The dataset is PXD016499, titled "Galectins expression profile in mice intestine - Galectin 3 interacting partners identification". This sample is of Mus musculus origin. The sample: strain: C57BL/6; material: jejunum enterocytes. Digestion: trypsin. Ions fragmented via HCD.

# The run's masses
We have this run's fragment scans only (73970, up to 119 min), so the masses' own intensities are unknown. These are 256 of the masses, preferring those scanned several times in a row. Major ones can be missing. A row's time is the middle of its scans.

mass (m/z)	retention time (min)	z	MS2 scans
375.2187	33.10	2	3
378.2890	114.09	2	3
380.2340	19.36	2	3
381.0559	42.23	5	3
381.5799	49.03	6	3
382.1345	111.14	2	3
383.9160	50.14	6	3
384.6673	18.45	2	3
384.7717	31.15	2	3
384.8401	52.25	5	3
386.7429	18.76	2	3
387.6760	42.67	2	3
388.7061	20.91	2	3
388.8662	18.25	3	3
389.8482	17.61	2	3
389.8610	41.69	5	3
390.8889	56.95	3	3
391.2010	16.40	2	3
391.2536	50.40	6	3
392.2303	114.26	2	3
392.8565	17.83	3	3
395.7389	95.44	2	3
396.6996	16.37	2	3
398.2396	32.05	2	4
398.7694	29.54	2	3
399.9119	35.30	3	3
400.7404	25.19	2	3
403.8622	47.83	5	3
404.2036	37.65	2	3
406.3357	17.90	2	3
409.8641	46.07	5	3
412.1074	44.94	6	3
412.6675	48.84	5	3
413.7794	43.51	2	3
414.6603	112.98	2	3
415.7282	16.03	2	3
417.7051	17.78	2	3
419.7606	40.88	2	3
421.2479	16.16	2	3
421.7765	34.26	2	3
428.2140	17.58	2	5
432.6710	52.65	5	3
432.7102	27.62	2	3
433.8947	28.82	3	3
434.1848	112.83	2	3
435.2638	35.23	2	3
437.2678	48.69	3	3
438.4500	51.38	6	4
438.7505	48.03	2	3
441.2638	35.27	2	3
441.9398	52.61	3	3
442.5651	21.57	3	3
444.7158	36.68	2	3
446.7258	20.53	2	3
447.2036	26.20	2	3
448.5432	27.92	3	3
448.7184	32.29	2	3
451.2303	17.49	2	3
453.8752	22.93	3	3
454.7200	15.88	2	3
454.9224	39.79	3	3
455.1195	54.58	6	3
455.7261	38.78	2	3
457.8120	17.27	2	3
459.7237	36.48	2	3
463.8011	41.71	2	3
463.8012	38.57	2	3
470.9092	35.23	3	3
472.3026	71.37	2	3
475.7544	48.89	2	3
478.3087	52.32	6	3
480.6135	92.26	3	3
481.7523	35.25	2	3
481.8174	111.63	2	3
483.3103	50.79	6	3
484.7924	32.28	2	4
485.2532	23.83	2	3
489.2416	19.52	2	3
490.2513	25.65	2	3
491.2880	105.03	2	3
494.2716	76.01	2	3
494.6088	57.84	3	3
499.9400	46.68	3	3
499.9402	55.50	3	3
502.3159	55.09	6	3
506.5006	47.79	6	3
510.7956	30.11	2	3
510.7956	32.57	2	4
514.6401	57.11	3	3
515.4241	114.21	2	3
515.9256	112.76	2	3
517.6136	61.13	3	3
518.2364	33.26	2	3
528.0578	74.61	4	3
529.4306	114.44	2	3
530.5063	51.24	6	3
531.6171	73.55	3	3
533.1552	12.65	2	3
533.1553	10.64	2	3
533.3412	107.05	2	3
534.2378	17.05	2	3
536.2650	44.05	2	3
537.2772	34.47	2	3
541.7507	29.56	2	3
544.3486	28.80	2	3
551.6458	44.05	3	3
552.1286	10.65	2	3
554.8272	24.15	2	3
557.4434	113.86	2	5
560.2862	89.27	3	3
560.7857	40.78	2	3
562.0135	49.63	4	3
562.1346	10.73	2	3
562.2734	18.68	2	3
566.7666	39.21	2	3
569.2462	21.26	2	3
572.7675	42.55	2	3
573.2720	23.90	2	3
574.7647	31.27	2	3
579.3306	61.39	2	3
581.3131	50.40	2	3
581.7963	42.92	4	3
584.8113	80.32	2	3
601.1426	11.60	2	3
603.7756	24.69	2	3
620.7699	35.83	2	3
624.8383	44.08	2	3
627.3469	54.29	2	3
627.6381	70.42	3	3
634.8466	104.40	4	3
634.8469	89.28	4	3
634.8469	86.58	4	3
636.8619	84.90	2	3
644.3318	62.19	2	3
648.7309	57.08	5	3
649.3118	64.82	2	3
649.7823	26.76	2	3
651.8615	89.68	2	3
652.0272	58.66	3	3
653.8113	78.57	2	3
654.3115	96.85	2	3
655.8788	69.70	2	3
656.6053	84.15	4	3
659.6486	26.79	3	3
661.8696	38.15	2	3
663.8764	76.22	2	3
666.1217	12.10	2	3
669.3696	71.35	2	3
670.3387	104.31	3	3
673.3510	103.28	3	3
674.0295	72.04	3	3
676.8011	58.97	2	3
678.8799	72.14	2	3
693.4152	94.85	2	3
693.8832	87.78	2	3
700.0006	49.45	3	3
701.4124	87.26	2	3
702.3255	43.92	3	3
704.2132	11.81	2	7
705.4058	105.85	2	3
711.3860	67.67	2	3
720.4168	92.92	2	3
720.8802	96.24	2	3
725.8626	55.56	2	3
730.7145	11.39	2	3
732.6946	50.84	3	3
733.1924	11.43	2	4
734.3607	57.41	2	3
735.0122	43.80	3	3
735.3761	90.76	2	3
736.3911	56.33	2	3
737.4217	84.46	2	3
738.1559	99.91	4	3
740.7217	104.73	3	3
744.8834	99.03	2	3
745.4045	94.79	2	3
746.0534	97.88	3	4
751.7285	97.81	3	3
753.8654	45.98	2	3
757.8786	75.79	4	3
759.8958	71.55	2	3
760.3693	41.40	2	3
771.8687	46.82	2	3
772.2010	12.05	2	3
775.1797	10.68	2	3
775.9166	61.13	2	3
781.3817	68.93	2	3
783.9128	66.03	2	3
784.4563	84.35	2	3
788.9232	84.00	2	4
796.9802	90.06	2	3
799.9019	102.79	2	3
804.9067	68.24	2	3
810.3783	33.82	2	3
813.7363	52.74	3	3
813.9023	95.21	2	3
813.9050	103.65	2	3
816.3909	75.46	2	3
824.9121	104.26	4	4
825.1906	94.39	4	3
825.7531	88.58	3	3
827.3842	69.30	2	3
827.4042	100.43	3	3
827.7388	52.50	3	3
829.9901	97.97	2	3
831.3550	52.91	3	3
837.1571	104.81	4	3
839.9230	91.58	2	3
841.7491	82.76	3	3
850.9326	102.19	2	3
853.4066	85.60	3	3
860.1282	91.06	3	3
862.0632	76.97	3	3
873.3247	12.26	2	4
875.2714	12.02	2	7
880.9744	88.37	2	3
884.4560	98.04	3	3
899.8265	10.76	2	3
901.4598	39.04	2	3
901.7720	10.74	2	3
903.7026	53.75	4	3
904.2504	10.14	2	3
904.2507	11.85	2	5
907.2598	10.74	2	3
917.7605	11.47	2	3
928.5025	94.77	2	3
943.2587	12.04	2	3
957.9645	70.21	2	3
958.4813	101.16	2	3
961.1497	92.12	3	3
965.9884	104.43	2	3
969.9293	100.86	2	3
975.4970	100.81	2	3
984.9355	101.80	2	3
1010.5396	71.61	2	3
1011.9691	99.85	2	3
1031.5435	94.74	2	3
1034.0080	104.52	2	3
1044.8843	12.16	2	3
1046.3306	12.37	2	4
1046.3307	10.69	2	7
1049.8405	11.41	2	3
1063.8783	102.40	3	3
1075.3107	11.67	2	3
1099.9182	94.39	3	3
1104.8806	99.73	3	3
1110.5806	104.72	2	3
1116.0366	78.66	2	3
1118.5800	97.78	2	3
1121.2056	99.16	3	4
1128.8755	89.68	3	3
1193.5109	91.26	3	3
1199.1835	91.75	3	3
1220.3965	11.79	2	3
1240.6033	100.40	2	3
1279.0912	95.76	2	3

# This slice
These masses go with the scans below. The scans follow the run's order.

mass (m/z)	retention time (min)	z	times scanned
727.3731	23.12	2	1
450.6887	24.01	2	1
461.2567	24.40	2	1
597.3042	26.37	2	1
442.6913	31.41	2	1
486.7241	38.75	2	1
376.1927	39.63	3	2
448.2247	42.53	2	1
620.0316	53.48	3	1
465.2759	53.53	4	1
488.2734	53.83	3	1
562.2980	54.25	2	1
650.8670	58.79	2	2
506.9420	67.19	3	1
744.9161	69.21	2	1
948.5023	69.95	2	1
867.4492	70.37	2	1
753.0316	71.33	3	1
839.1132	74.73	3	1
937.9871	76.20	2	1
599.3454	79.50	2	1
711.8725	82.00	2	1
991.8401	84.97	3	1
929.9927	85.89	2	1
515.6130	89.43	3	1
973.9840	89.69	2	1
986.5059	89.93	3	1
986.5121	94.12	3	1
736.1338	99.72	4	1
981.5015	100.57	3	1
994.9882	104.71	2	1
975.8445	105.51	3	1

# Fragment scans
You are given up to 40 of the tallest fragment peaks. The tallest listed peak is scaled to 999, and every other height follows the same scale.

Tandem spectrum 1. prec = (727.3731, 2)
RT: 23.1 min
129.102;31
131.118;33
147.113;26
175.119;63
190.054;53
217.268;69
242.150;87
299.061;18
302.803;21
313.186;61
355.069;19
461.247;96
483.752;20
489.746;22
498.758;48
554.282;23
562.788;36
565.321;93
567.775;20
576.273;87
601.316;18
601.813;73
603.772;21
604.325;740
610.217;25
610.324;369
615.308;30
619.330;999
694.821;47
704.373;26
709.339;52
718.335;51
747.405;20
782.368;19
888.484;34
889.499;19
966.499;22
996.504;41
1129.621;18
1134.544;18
Matched peaks: nothing assigned
Proposed peptides: none found

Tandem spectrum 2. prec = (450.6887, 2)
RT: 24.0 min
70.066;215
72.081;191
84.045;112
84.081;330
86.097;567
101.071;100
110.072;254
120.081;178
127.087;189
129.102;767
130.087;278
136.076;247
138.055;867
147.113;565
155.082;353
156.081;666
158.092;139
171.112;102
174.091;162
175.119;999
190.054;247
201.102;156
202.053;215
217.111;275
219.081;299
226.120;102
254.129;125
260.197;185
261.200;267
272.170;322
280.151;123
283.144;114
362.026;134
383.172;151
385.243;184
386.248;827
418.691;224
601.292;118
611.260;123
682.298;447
Matched peaks: y1+ +R 175.119, y4+ +C[Carbamidomethyl]FE 611.260, y5+ +A 682.298, b2+ +AM[Oxidation] 219.081, y1-NH3+ 158.092, b2-CH4SO+ 155.082, b3-CH4SO+ 226.120, parent-CH4SO++ 418.691, immonium E-H2O 84.045, immonium F 120.081
Proposed peptides:
1. AM[Oxidation]AC[Carbamidomethyl]FER, probability 95%

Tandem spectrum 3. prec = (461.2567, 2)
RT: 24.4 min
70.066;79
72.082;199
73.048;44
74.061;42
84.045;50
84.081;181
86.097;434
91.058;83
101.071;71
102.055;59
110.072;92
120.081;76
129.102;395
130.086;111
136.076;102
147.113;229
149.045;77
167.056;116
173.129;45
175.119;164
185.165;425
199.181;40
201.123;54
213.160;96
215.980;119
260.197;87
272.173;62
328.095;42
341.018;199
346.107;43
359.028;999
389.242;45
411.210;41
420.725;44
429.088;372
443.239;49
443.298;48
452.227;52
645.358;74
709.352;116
Matched peaks: nothing assigned
Proposed peptides: none found

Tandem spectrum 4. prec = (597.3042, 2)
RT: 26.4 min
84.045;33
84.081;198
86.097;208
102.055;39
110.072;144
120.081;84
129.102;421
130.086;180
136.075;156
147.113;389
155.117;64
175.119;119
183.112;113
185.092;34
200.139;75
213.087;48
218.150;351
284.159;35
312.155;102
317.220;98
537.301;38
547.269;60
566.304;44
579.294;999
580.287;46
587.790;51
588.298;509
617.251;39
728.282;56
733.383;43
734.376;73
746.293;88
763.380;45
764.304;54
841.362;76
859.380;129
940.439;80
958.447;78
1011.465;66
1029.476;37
Matched peaks: nothing assigned
Proposed peptides: not identified

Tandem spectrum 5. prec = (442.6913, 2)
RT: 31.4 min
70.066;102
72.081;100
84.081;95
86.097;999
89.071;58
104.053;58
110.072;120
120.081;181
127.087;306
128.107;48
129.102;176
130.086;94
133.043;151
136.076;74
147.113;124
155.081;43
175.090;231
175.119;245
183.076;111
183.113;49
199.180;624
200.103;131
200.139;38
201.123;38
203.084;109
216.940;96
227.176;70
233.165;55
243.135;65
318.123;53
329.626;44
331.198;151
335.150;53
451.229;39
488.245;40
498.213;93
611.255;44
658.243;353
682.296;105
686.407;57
Relative to scan 2, the neutral mass is about 15.99 Da lighter. Shared peaks include scan 2's y1+, y4+ and y5+. Moved by the same mass: scan 2's b2+ to 203.084.
Matched peaks: y1+ +R 175.119, y3+ +FE 451.229, y4+ +C[Carbamidomethyl] 611.255, y5+ +A 682.296, b2+ +AM 203.084, a2+ 175.090, immonium M 104.053, immonium F 120.081, immonium C(cam) 133.043
Proposed peptides:
1. AMAC[Carbamidomethyl]FER, probability 98%

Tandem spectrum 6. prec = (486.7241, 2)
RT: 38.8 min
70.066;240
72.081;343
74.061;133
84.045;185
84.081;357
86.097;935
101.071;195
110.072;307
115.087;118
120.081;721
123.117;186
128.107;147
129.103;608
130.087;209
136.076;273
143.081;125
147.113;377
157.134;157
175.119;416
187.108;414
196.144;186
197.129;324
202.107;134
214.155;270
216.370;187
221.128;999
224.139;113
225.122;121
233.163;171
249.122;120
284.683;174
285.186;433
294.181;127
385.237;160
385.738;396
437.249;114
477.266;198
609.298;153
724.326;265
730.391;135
Matched peaks: y1+ +R 175.119, y3+ +VY 437.249, y5+ +GD 609.298, y6+ +D 724.326, b2+ +TF 249.122, a1+ 74.061, a2+ 221.128, immonium V 72.081, immonium F 120.081, immonium Y 136.076
Proposed peptides:
1. TFDGDVYR, probability 98%

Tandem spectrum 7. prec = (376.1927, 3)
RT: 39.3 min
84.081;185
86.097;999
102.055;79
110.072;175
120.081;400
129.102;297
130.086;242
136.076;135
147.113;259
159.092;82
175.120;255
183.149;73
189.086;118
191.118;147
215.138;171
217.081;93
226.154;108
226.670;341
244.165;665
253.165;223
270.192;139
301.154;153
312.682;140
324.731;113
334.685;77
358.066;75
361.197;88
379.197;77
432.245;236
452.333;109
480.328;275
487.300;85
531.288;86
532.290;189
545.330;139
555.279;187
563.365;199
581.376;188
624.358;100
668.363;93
Matched peaks: y1+ +R 175.120, y2+ +W 361.197, y4+ +GH 555.279, y5+ +L 668.363, y5++ 334.685, a2+ 215.138, immonium L/I 86.097, immonium E 102.055, immonium H 110.072, immonium W 159.092
Proposed peptides:
1. LESELGHWR, probability 99%

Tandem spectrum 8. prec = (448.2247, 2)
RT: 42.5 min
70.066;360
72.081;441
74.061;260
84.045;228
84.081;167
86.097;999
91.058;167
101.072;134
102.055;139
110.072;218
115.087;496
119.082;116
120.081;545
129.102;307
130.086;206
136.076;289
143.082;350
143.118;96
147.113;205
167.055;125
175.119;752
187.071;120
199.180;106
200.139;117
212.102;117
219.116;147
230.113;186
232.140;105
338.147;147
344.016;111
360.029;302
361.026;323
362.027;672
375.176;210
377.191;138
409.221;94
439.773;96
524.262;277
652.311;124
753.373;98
Matched peaks: y1+ +R 175.119, y2+ +W[Oxidation] 377.191, y3+ +F 524.262, y4+ +Q 652.311, y5+ +T 753.373, b2+ +AA 143.082, a2+ 115.087, immonium T 74.061, immonium Q-NH3 84.045, immonium Q 101.072, immonium F 120.081
Proposed peptides:
1. AATQFW[Oxidation]R, probability 75%
2. something else, probability 25%

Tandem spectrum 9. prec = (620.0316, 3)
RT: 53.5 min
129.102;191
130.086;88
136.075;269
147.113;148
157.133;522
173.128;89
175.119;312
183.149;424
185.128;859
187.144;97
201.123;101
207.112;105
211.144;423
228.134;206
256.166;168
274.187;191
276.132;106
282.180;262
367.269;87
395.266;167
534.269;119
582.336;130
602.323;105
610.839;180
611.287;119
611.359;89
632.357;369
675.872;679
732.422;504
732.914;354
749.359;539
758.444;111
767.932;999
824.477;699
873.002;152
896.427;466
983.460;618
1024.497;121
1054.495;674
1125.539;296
Matched peaks: y1+ +R 175.119, y11++ 632.357, y12++ +S 675.872, y13++ +I 732.422, y14++ +A 767.932, y15++ +L 824.477, y16++ +P 873.002, y16+++ 582.336, b2+ +LP 211.144, b4+ +LA 395.266, a2+ 183.149, a4+ 367.269, internal PLA 282.180
Proposed peptides:
1. LPLAISPVARPQGHVFR, probability 90%

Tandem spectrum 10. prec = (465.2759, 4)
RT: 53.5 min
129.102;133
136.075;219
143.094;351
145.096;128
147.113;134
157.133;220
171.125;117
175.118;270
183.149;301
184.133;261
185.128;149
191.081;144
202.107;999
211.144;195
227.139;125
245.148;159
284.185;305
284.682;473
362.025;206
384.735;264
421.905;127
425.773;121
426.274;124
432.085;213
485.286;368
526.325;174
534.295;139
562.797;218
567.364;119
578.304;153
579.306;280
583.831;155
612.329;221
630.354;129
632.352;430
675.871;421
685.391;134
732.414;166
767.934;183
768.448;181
Same neutral mass as scan 9, in a different charge state and at about the same time. Shared peaks include scan 9's b2+, y1+, y11++, y12++, y13++ and y14++.
Matched peaks: y1+ +R 175.118, y9++ 534.295, y10++ +V 583.831, y11++ +P 632.352, y11+++ 421.905, y12++ +S 675.871, y13++ +I 732.414, y14++ +A 767.934, b2+ +LP 211.144, a2+ 183.149
Proposed peptides:
1. LPLAISPVARPQGHVFR, probability 99%

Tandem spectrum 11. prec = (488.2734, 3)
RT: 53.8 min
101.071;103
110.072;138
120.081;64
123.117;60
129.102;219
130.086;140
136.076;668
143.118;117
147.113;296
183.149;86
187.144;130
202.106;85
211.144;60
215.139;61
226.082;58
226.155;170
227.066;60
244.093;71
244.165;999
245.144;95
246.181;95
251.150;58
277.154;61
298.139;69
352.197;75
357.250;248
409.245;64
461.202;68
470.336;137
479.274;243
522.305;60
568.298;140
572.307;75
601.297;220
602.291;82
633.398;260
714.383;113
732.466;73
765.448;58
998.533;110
Matched peaks: y1+ +K 147.113, y2+ +V 246.181, y3+ +Y 409.245, y4+ +Y 572.307, y8+ 998.533, y9++ +H 568.298, b2+ +LT 215.139, b5+ +LHG 522.305, y1-H2O+ 129.102, y1-NH3+ 130.086, a2+ 187.144, internal TLH 352.197, immonium Q 101.071, immonium H 110.072, immonium Y 136.076
Proposed peptides:
1. LTLHGLQQYYVK, probability 99%

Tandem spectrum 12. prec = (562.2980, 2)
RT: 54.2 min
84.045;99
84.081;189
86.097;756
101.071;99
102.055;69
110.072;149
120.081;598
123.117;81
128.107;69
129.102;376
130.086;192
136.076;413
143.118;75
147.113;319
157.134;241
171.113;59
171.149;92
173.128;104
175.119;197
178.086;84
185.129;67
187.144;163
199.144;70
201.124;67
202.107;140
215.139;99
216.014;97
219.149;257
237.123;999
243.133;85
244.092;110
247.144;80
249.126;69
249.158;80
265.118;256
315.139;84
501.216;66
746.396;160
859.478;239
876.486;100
Matched peaks: y1+ +K 147.113, y6+ 746.396, y7+ +L 859.478, b2+ +TY 265.118, y1-H2O+ 129.102, y1-NH3+ 130.086, a2+ 237.123, internal LE-CO 215.139, internal LE 243.133, internal LEEE 501.216, immonium E-H2O 84.045, immonium K-NH3 84.081, immonium L/I 86.097, immonium E 102.055, immonium Y 136.076
Proposed peptides:
1. TYLEEELVK, probability 90%

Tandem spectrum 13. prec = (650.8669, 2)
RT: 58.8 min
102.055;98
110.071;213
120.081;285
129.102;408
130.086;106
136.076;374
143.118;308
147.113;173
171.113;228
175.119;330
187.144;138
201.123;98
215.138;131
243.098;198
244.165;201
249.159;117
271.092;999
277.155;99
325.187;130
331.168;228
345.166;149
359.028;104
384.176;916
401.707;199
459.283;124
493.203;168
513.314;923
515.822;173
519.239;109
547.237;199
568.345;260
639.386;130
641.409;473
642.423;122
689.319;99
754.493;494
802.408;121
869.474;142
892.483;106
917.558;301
Matched peaks: y1+ +R 175.119, y4+ +PIQ 513.314, y5+ +K 641.409, y6+ +L 754.493, y7+ +Y 917.558, y7++ 459.283, y8++ +L 515.822, b2+ +[Delta:H(2)C(2)]-ED 271.092, b3+ +L 384.176, b4+ +Y 547.237, a2+ 243.098, internal LY-CO 249.159, internal LY 277.155, immonium E 102.055, immonium Y 136.076
Proposed peptides:
1. [Delta:H(2)C(2)]-EDLYLKPIQR, probability 90%

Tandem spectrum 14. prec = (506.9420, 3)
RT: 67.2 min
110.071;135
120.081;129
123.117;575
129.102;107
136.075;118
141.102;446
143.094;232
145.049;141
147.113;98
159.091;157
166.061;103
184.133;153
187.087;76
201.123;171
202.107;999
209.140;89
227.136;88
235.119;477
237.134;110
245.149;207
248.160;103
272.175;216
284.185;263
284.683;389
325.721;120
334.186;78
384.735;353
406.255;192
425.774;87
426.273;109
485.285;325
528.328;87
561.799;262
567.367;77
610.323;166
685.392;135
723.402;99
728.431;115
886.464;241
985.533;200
Matched peaks: y1+ +K 147.113, y2+ +T 248.160, y6+ 723.402, y7+ +Y 886.464, y8+ +V 985.533, y9++ +H 561.799, y10++ +P 610.323, y1-H2O+ 129.102, a2+ 272.175, internal PHV 334.186, immonium H 110.071, immonium F 120.081, immonium Y 136.075, immonium W 159.091
Proposed peptides:
1. IWPHVYSFLQTK, probability 99%

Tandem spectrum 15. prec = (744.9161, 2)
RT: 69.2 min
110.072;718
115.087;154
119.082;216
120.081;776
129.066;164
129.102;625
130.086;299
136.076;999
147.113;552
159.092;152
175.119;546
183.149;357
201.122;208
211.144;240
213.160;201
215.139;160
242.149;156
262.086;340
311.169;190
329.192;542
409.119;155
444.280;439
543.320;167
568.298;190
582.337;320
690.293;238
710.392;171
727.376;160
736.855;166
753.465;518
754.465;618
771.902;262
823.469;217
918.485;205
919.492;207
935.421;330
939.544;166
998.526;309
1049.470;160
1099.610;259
Matched peaks: nothing assigned
Proposed peptides: not identified

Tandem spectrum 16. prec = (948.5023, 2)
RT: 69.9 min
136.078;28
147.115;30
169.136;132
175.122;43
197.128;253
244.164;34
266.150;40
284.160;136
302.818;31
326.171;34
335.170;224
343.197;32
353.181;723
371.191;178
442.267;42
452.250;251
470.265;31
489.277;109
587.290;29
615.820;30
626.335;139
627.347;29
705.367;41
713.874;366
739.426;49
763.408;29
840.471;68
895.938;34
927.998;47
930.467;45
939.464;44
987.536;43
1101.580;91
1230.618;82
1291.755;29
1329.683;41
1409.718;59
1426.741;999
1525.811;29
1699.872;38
Matched peaks: nothing assigned
Proposed peptides: none found

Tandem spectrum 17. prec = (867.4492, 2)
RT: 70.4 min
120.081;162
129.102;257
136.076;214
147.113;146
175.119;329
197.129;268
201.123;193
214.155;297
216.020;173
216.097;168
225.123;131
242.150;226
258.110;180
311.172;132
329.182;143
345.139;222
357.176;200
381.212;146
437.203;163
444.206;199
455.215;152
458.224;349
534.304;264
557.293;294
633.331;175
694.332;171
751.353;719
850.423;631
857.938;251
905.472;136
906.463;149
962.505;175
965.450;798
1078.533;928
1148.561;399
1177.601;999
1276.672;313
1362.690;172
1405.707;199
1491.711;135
Matched peaks: y1+ +R 175.119, y4+ +PYV 534.304, y5+ +C[Carbamidomethyl] 694.332, y6+ +G 751.353, y7+ +V 850.423, y8+ +D 965.450, y9+ +L 1078.533, y10+ +V 1177.601, y11+ +V 1276.672, y12+ +E 1405.707, b2+ +LS 201.123, b3+ +Q 329.182, b4+ +E 458.224, b5+ +V 557.293, b3-H2O+ 311.172, internal SQ 216.097, internal QE 258.110, internal SQE 345.139, internal QEV 357.176, internal SQEV 444.206, immonium Y 136.076
Proposed peptides:
1. LSQEVVLDVGC[Carbamidomethyl]PYVR, probability 99%

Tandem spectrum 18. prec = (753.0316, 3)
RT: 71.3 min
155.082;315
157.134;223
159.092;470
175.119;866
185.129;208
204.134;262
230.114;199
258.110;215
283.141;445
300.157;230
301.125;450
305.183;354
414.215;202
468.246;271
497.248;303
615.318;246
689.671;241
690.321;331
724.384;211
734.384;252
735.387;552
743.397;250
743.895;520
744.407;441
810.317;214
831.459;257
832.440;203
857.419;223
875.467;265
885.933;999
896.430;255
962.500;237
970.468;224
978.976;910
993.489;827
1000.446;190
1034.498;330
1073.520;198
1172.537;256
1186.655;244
Matched peaks: y2+ +GK 204.134, y3+ +T 305.183, y4+ +Y 468.246, y5+ +F 615.318, y7+ +FL 875.467, y12++ 735.387, y14++ +ED 857.419, y15++ +G 885.933, y16++ +W 978.976, y16-NH3++ 970.468, y17-NH3++ 1034.498, b2-H2O+ 155.082, b3-H2O+ 283.141, internal TQ 230.114, immonium W 159.092
Proposed peptides:
1. ATQWGEDGRPFHFLFYTGK, probability 99%

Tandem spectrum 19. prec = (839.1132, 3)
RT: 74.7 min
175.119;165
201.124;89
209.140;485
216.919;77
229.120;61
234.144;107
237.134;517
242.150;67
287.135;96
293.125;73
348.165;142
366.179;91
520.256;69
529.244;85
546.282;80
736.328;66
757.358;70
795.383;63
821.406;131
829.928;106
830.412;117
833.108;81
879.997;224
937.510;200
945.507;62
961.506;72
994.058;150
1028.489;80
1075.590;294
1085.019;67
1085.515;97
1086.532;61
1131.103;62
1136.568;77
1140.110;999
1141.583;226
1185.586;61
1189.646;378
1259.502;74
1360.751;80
Matched peaks: y1+ +R 175.119, y14+ 1360.751, y17++ +IER 879.997, y18++ +D 937.510, y19++ +I 994.058, y20++ +Y 1075.590, y21++ +E 1140.110, y22++ +V 1189.646, b2+ +HV 237.134, b3+ +E 366.179, b4+ +Y 529.244, b6+ +ID 757.358, y21-H2O++ 1131.103, b3-H2O+ 348.165, a2+ 209.140, parent-H2O+++ 833.108, internal VE-CO 201.124, internal VE 229.120
Proposed peptides:
1. HVEYIDIERPSTGGLGFSVVALR, probability 90%

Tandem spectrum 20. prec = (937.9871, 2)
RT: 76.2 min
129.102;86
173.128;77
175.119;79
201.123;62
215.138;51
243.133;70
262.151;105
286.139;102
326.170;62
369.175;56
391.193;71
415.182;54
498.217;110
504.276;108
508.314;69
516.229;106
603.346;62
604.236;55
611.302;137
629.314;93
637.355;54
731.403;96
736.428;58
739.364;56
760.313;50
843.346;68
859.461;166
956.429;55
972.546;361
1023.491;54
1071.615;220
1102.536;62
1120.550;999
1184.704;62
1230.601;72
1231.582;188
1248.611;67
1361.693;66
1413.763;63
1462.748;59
Matched peaks: y1+ +R 175.119, y2+ +S 262.151, y3+ +E 391.193, y4+ +L 504.276, y5+ +V 603.346, y6+ +Q 731.403, y7+ +Q 859.461, y8+ +L 972.546, y9+ +V 1071.615, y10+ +L 1184.704, y12+ +DN 1413.763, b2+ +TV 201.123, a2+ 173.128
Proposed peptides:
1. TVNM[Oxidation]DNLVLQQVLESR, probability 99%
Likely interfering peptide: GDLETLQPGDDVEFTIK (2+, m/z 938.96): b3+ 286.139, b4+ 415.182, y4+ 508.314, b5+ 516.229, b6+ 629.314, y5+ 637.355, y6+ 736.428, y9+ 1023.491, y10+ 1120.550, y11+ 1248.611, y12+ 1361.693, y13+ 1462.748

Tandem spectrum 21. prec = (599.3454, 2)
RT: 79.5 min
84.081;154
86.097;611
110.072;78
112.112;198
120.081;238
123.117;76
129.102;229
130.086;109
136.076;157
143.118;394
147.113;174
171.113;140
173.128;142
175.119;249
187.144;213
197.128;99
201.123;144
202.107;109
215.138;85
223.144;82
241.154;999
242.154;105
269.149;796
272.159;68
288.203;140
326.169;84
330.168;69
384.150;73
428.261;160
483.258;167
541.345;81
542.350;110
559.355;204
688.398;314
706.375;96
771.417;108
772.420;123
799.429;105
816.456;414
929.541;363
Matched peaks: y1+ +R 175.119, y2+ +I 288.203, y5+ +SAL 559.355, y6+ +E 688.398, y7+ +Q 816.456, y8+ +L 929.541, b2+ +[Delta:H(2)C(2)]-EL 269.149, y5-H2O+ 541.345, y7-NH3+ 799.429, a2+ 241.154, internal SAL 272.159, immonium L/I 86.097
Proposed peptides:
1. [Delta:H(2)C(2)]-ELLQESALIR, probability 85%
2. something else, probability 15%

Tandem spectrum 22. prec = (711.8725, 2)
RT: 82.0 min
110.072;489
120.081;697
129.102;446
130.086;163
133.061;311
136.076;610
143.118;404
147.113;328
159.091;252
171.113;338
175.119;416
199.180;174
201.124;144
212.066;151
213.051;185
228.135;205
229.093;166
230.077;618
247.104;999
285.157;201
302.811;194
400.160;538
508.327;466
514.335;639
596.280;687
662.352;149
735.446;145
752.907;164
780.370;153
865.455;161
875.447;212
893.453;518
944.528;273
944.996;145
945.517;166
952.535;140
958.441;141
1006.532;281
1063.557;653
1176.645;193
Matched peaks: y1+ +N 133.061, y2+ +N 247.104, b3+ +DFH 400.160, b5+ +PV 596.280, b7+ +PS 780.370, b8+ +I 893.453, b9+ +I 1006.532, b10+ +G 1063.557, b11+ +I 1176.645, y2-H2O+ 229.093, y2-NH3+ 230.077, b8-H2O+ 875.447, a8+ 865.455, internal IG-CO 143.118, internal IG 171.113, internal SI 201.124, internal IN 228.135, internal GIN 285.157, immonium H 110.072, immonium F 120.081
Proposed peptides:
1. DFHPVPSIIGINN, probability 99%

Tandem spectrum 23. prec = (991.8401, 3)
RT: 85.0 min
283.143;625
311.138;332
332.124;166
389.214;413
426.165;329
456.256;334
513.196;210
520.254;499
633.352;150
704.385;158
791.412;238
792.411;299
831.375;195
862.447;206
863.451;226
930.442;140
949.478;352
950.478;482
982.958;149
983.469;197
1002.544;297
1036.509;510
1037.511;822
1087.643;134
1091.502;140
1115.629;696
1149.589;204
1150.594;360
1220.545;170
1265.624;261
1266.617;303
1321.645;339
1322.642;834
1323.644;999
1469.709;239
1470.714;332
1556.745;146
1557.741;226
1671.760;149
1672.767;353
Matched peaks: y4+ 456.256, y9+ 1091.502, y10+ +E 1220.545, b8+ 1002.544, b9+ +I 1115.629
Proposed peptides:
1. RVPFM[Oxidation]ELIIPGITNGVEM[Dioxidation]LNNMPSPR, probability 20%
2. RVPFM[Oxidation]ELIIPGITNGVEMLNNM[Dioxidation]PSPR, probability 15%
3. something else, probability 65%
The doubt is over which residue is modified.

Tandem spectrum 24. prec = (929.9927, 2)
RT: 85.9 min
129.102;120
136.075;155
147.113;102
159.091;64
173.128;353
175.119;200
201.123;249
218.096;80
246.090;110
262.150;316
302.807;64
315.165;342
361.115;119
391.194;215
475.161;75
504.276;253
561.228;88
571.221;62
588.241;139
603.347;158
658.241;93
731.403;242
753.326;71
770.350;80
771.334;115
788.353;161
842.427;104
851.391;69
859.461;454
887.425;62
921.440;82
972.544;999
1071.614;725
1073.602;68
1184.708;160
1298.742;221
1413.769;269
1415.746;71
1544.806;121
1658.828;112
Against scan 20, this peptide measures about 15.99 Da lighter. The peaks in common include that scan's y4+, y5+, y6+, y7+, y8+, y9+, y10+ and y12+.
Matched peaks: y1+ +R 175.119, y2+ +S 262.150, y3+ +E 391.194, y4+ +L 504.276, y5+ +V 603.347, y6+ +Q 731.403, y7+ +Q 859.461, y8+ +L 972.544, y9+ +V 1071.614, y10+ +L 1184.708, y11+ +N 1298.742, y12+ +D 1413.769, y13+ +M 1544.806, b2+ +TV 201.123, b3+ +N 315.165, b5+ +MD 561.228, b7+ +NL 788.353, b8+ +V 887.425, y7-NH3+ 842.427, b7-H2O+ 770.350, b7-NH3+ 771.334, a2+ 173.128, internal NM-CO 218.096, internal NM 246.090, internal NMD 361.115, internal NMDN 475.161
Proposed peptides:
1. TVNMDNLVLQQVLESR, probability 99%

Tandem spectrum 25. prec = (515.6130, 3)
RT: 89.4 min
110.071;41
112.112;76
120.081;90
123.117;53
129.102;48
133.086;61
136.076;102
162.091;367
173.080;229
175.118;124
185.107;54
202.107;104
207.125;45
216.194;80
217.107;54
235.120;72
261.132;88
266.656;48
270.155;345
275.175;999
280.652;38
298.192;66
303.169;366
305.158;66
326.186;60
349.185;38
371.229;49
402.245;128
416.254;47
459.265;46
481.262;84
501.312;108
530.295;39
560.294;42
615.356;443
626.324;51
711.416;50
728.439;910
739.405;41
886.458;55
Matched peaks: nothing assigned
Proposed peptides: none found

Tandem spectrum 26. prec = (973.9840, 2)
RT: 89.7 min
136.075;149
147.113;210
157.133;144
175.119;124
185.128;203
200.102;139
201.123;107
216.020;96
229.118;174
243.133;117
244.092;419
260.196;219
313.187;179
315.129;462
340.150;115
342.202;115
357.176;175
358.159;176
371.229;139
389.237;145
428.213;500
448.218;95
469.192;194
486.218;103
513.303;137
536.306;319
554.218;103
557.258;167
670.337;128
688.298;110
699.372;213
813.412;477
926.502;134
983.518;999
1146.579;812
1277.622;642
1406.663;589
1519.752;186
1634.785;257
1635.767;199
Matched peaks: y1+ +K 147.113, y2+ +I 260.196, y3+ +E 389.237, y4+ +F 536.306, y5+ +Y 699.372, y6+ +N 813.412, y7+ +I 926.502, y8+ +G 983.518, y9+ +Y 1146.579, y10+ +M 1277.622, y11+ +E 1406.663, y12+ +L 1519.752, y13+ +D 1634.785, b2+ +IA 185.128, b3+ +Q 313.187, b4+ +D 428.213, b6+ +LE 670.337, y3-H2O+ 371.229, a2+ 157.133, internal AQ 200.102, internal DL-CO 201.123, internal DL 229.118, internal LE 243.133, internal QD 244.092, internal AQD 315.129, internal DLE-H2O 340.150, internal QDL 357.176, internal DLE 358.159, internal YGIN 448.218, internal QDLE 486.218, immonium Y 136.075
Proposed peptides:
1. IAQDLEMYGINYFEIK, probability 99%

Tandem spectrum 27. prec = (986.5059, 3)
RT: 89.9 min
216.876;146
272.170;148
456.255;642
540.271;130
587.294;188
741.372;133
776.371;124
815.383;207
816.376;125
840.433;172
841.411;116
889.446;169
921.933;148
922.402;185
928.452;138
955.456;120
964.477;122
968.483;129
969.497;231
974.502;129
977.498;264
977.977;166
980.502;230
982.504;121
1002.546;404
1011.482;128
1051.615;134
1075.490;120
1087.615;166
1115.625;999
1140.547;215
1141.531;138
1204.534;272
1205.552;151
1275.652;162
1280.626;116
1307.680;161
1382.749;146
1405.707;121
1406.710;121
Matched peaks: y2+ +PR 272.170, y4+ +PS 456.255, y5+ +M 587.294, y7+ +NN 815.383, y8+ +L 928.452, y9+ +M[Oxidation] 1075.490, y10+ +E 1204.534, y17++ 921.933, b6+ 776.371, b7+ +L 889.446, b8+ +I 1002.546, b9+ +I 1115.625, y10-CH4SO+ 1140.547, y18-H2O++ 969.497, parent-H2O+++ 980.502, internal PGITNG 540.271
Proposed peptides:
1. RVPFM[Oxidation]ELIIPGITNGVEM[Oxidation]LNNMPSPR, probability 90%

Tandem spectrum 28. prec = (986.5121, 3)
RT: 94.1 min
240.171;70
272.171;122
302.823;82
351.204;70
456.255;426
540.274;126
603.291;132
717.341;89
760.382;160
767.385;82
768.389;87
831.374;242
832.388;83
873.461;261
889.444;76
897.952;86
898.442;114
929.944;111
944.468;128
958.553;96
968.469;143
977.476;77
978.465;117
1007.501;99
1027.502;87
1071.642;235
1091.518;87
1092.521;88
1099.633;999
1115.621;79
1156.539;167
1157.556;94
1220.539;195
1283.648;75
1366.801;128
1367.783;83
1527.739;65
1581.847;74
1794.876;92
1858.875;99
Matched peaks: y2+ +PR 272.171, y4+ +PS 456.255, y5+ +M[Oxidation] 603.291, y6+ +N 717.341, y7+ +N 831.374, y8+ +L 944.468, y10+ +EM[Oxidation] 1220.539, y17+ 1858.875, y17++ 929.944, b6+ 760.382, b7+ +L 873.461, b9+ +II 1099.633, b12+ +PGI 1366.801, y9-CH4SO+ 1027.502, y10-CH4SO+ 1156.539, y17-CH4SO+ 1794.876, y18-H2O++ 977.476, a9+ 1071.642, internal PGITNG 540.274
Proposed peptides:
1. RVPFMELIIPGITNGVEM[Oxidation]LNNM[Oxidation]PSPR, probability 90%

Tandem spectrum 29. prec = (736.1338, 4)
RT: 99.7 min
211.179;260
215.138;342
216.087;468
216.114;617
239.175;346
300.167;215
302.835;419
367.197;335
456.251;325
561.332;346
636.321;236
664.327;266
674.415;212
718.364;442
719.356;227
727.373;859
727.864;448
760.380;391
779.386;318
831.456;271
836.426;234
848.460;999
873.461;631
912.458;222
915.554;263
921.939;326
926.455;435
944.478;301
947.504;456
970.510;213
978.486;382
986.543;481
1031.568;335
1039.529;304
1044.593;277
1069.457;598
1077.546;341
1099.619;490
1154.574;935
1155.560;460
Matched peaks: y4+ 456.251, y17++ 921.939, y18++ +I 978.486, b6+ 760.380, b7+ +L 873.461, b8+ +I 986.543, b9+ +I 1099.619
Proposed peptides:
1. RVPFMELIIPGITNGVEM[Oxidation]LNNMPSPR, probability 30%
2. RVPFMELIIPGITNGVEMLNNM[Oxidation]PSPR, probability 30%
3. something else, probability 40%
The doubt is over which residue is modified.

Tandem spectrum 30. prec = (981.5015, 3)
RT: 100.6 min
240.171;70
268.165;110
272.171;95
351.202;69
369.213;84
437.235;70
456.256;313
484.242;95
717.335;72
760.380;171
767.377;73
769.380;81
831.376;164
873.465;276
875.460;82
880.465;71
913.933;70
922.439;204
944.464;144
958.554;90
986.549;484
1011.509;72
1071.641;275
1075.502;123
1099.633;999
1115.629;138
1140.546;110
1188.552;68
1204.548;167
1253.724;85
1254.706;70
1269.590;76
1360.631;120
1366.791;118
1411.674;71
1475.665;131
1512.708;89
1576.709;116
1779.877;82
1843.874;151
Relative to scan 27, this peptide measures about 15.01 Da lighter. Shared peaks include scan 27's y2+, y4+, y9+ and y10+.
Matched peaks: y2+ +PR 272.171, y4+ +PS 456.256, y6+ +NM[Oxidation] 717.335, y7+ +N 831.376, y8+ +L 944.464, y9+ +M 1075.502, y10+ +E 1204.548, y12+ +GV 1360.631, y13+ +N[Deamidated] 1475.665, y14+ +T 1576.709, y17+ +PGI 1843.874, y17++ 922.439, b6+ 760.380, b7+ +L 873.465, b7++ 437.235, b8+ +I 986.549, b9+ +I 1099.633, b12+ +PGI 1366.791, y7-CH4SO+ 767.377, y8-CH4SO+ 880.465, y9-CH4SO+ 1011.509, y10-CH4SO+ 1140.546, y14-CH4SO+ 1512.708, y17-CH4SO+ 1779.877, y17-NH3++ 913.933, a8+ 958.554, a9+ 1071.641, internal IPG 268.165, internal PGIT 369.213, internal PGITN[Deamidated] 484.242
Proposed peptides:
1. RVPFMELIIPGITN[Deamidated]GVEMLNNM[Oxidation]PSPR, probability 98%

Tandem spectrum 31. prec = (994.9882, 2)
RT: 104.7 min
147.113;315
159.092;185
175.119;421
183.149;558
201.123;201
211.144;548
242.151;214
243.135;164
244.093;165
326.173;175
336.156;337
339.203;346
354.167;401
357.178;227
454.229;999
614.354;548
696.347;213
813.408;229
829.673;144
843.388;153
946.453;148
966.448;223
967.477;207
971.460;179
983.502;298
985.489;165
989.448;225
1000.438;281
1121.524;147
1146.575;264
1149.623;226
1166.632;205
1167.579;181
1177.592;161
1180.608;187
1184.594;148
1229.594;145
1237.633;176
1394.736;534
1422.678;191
Compared with scan 26, this peptide measures about 42.01 Da heavier. Shared peaks include that scan's y1+, y6+, y8+ and y9+.
Matched peaks: y1+ +K 147.113, y6+ 813.408, y8+ +GI 983.502, y9+ +Y 1146.575, y11+ +EM[Oxidation] 1422.678, b2+ +[Delta:H(2)C(2)]-IA 211.144, b3+ +Q 339.203, b4+ +D 454.229, b6+ +LE 696.347, b7+ +M[Oxidation] 843.388, a2+ 183.149, internal LE 243.135, internal QD 244.093, internal QDL 357.178
Proposed peptides:
1. [Delta:H(2)C(2)]-IAQDLEM[Oxidation]YGINYFEIK, probability 90%

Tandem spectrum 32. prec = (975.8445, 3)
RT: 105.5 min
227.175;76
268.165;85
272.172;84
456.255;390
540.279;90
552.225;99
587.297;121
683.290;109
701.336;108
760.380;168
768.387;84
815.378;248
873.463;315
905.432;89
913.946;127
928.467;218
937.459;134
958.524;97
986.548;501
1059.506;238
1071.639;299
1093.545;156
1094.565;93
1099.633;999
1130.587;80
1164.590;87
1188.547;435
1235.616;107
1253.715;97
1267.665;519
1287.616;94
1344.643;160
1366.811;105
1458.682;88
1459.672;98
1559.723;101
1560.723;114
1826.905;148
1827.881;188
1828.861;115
Relative to scan 27, this peptide measures about 31.98 Da lighter. Recurring here: scan 27's y2+, y4+, y5+, y7+ and y8+.
Matched peaks: y2+ +PR 272.172, y4+ +PS 456.255, y5+ +M 587.297, y6+ +N 701.336, y7+ +N 815.378, y8+ +L 928.467, y9+ +M 1059.506, y10+ +E 1188.547, y11+ +V 1287.616, y12+ +G 1344.643, y13+ +N 1458.682, y14+ +T 1559.723, y17+ +PGI 1826.905, y17++ 913.946, b6+ 760.380, b7+ +L 873.463, b8+ +I 986.548, b9+ +I 1099.633, b11+ +PG 1253.715, y17-NH3++ 905.432, a9+ 1071.639, internal LI 227.175, internal IPG 268.165, internal PGITNG 540.279, y14+ isotope 1560.723
Proposed peptides:
1. RVPFMELIIPGITNGVEMLNNMPSPR, probability 99%

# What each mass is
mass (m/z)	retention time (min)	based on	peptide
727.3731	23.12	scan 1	no label
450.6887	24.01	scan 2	AM[Oxidation]AC[Carbamidomethyl]FER
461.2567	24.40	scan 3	no label
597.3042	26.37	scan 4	no label
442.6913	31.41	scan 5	AMAC[Carbamidomethyl]FER
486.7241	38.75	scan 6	TFDGDVYR
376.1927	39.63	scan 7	LESELGHWR
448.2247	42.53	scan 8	AATQFW[Oxidation]R (uncertain)
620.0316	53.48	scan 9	LPLAISPVARPQGHVFR
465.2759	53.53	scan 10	LPLAISPVARPQGHVFR
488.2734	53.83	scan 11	LTLHGLQQYYVK
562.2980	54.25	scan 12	TYLEEELVK
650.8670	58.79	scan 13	[Delta:H(2)C(2)]-EDLYLKPIQR
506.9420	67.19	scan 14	IWPHVYSFLQTK
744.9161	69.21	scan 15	no label
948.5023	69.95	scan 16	no label
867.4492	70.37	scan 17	LSQEVVLDVGC[Carbamidomethyl]PYVR
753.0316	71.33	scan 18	ATQWGEDGRPFHFLFYTGK
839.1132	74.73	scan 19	HVEYIDIERPSTGGLGFSVVALR
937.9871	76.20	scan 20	TVNM[Oxidation]DNLVLQQVLESR
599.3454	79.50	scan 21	[Delta:H(2)C(2)]-ELLQESALIR
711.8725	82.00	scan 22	DFHPVPSIIGINN
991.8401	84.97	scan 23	RVPFM[Oxidation]ELIIPGITNGVEM[Dioxidation]LNNMPSPR (only a guess)
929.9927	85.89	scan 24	TVNMDNLVLQQVLESR
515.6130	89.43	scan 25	no label
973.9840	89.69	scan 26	IAQDLEMYGINYFEIK
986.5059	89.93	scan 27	RVPFM[Oxidation]ELIIPGITNGVEM[Oxidation]LNNMPSPR
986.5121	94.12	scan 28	RVPFMELIIPGITNGVEM[Oxidation]LNNM[Oxidation]PSPR
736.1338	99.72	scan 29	RVPFMELIIPGITNGVEM[Oxidation]LNNMPSPR (only a guess)
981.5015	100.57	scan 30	RVPFMELIIPGITN[Deamidated]GVEMLNNM[Oxidation]PSPR
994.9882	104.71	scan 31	[Delta:H(2)C(2)]-IAQDLEM[Oxidation]YGINYFEIK
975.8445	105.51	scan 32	RVPFMELIIPGITNGVEMLNNMPSPR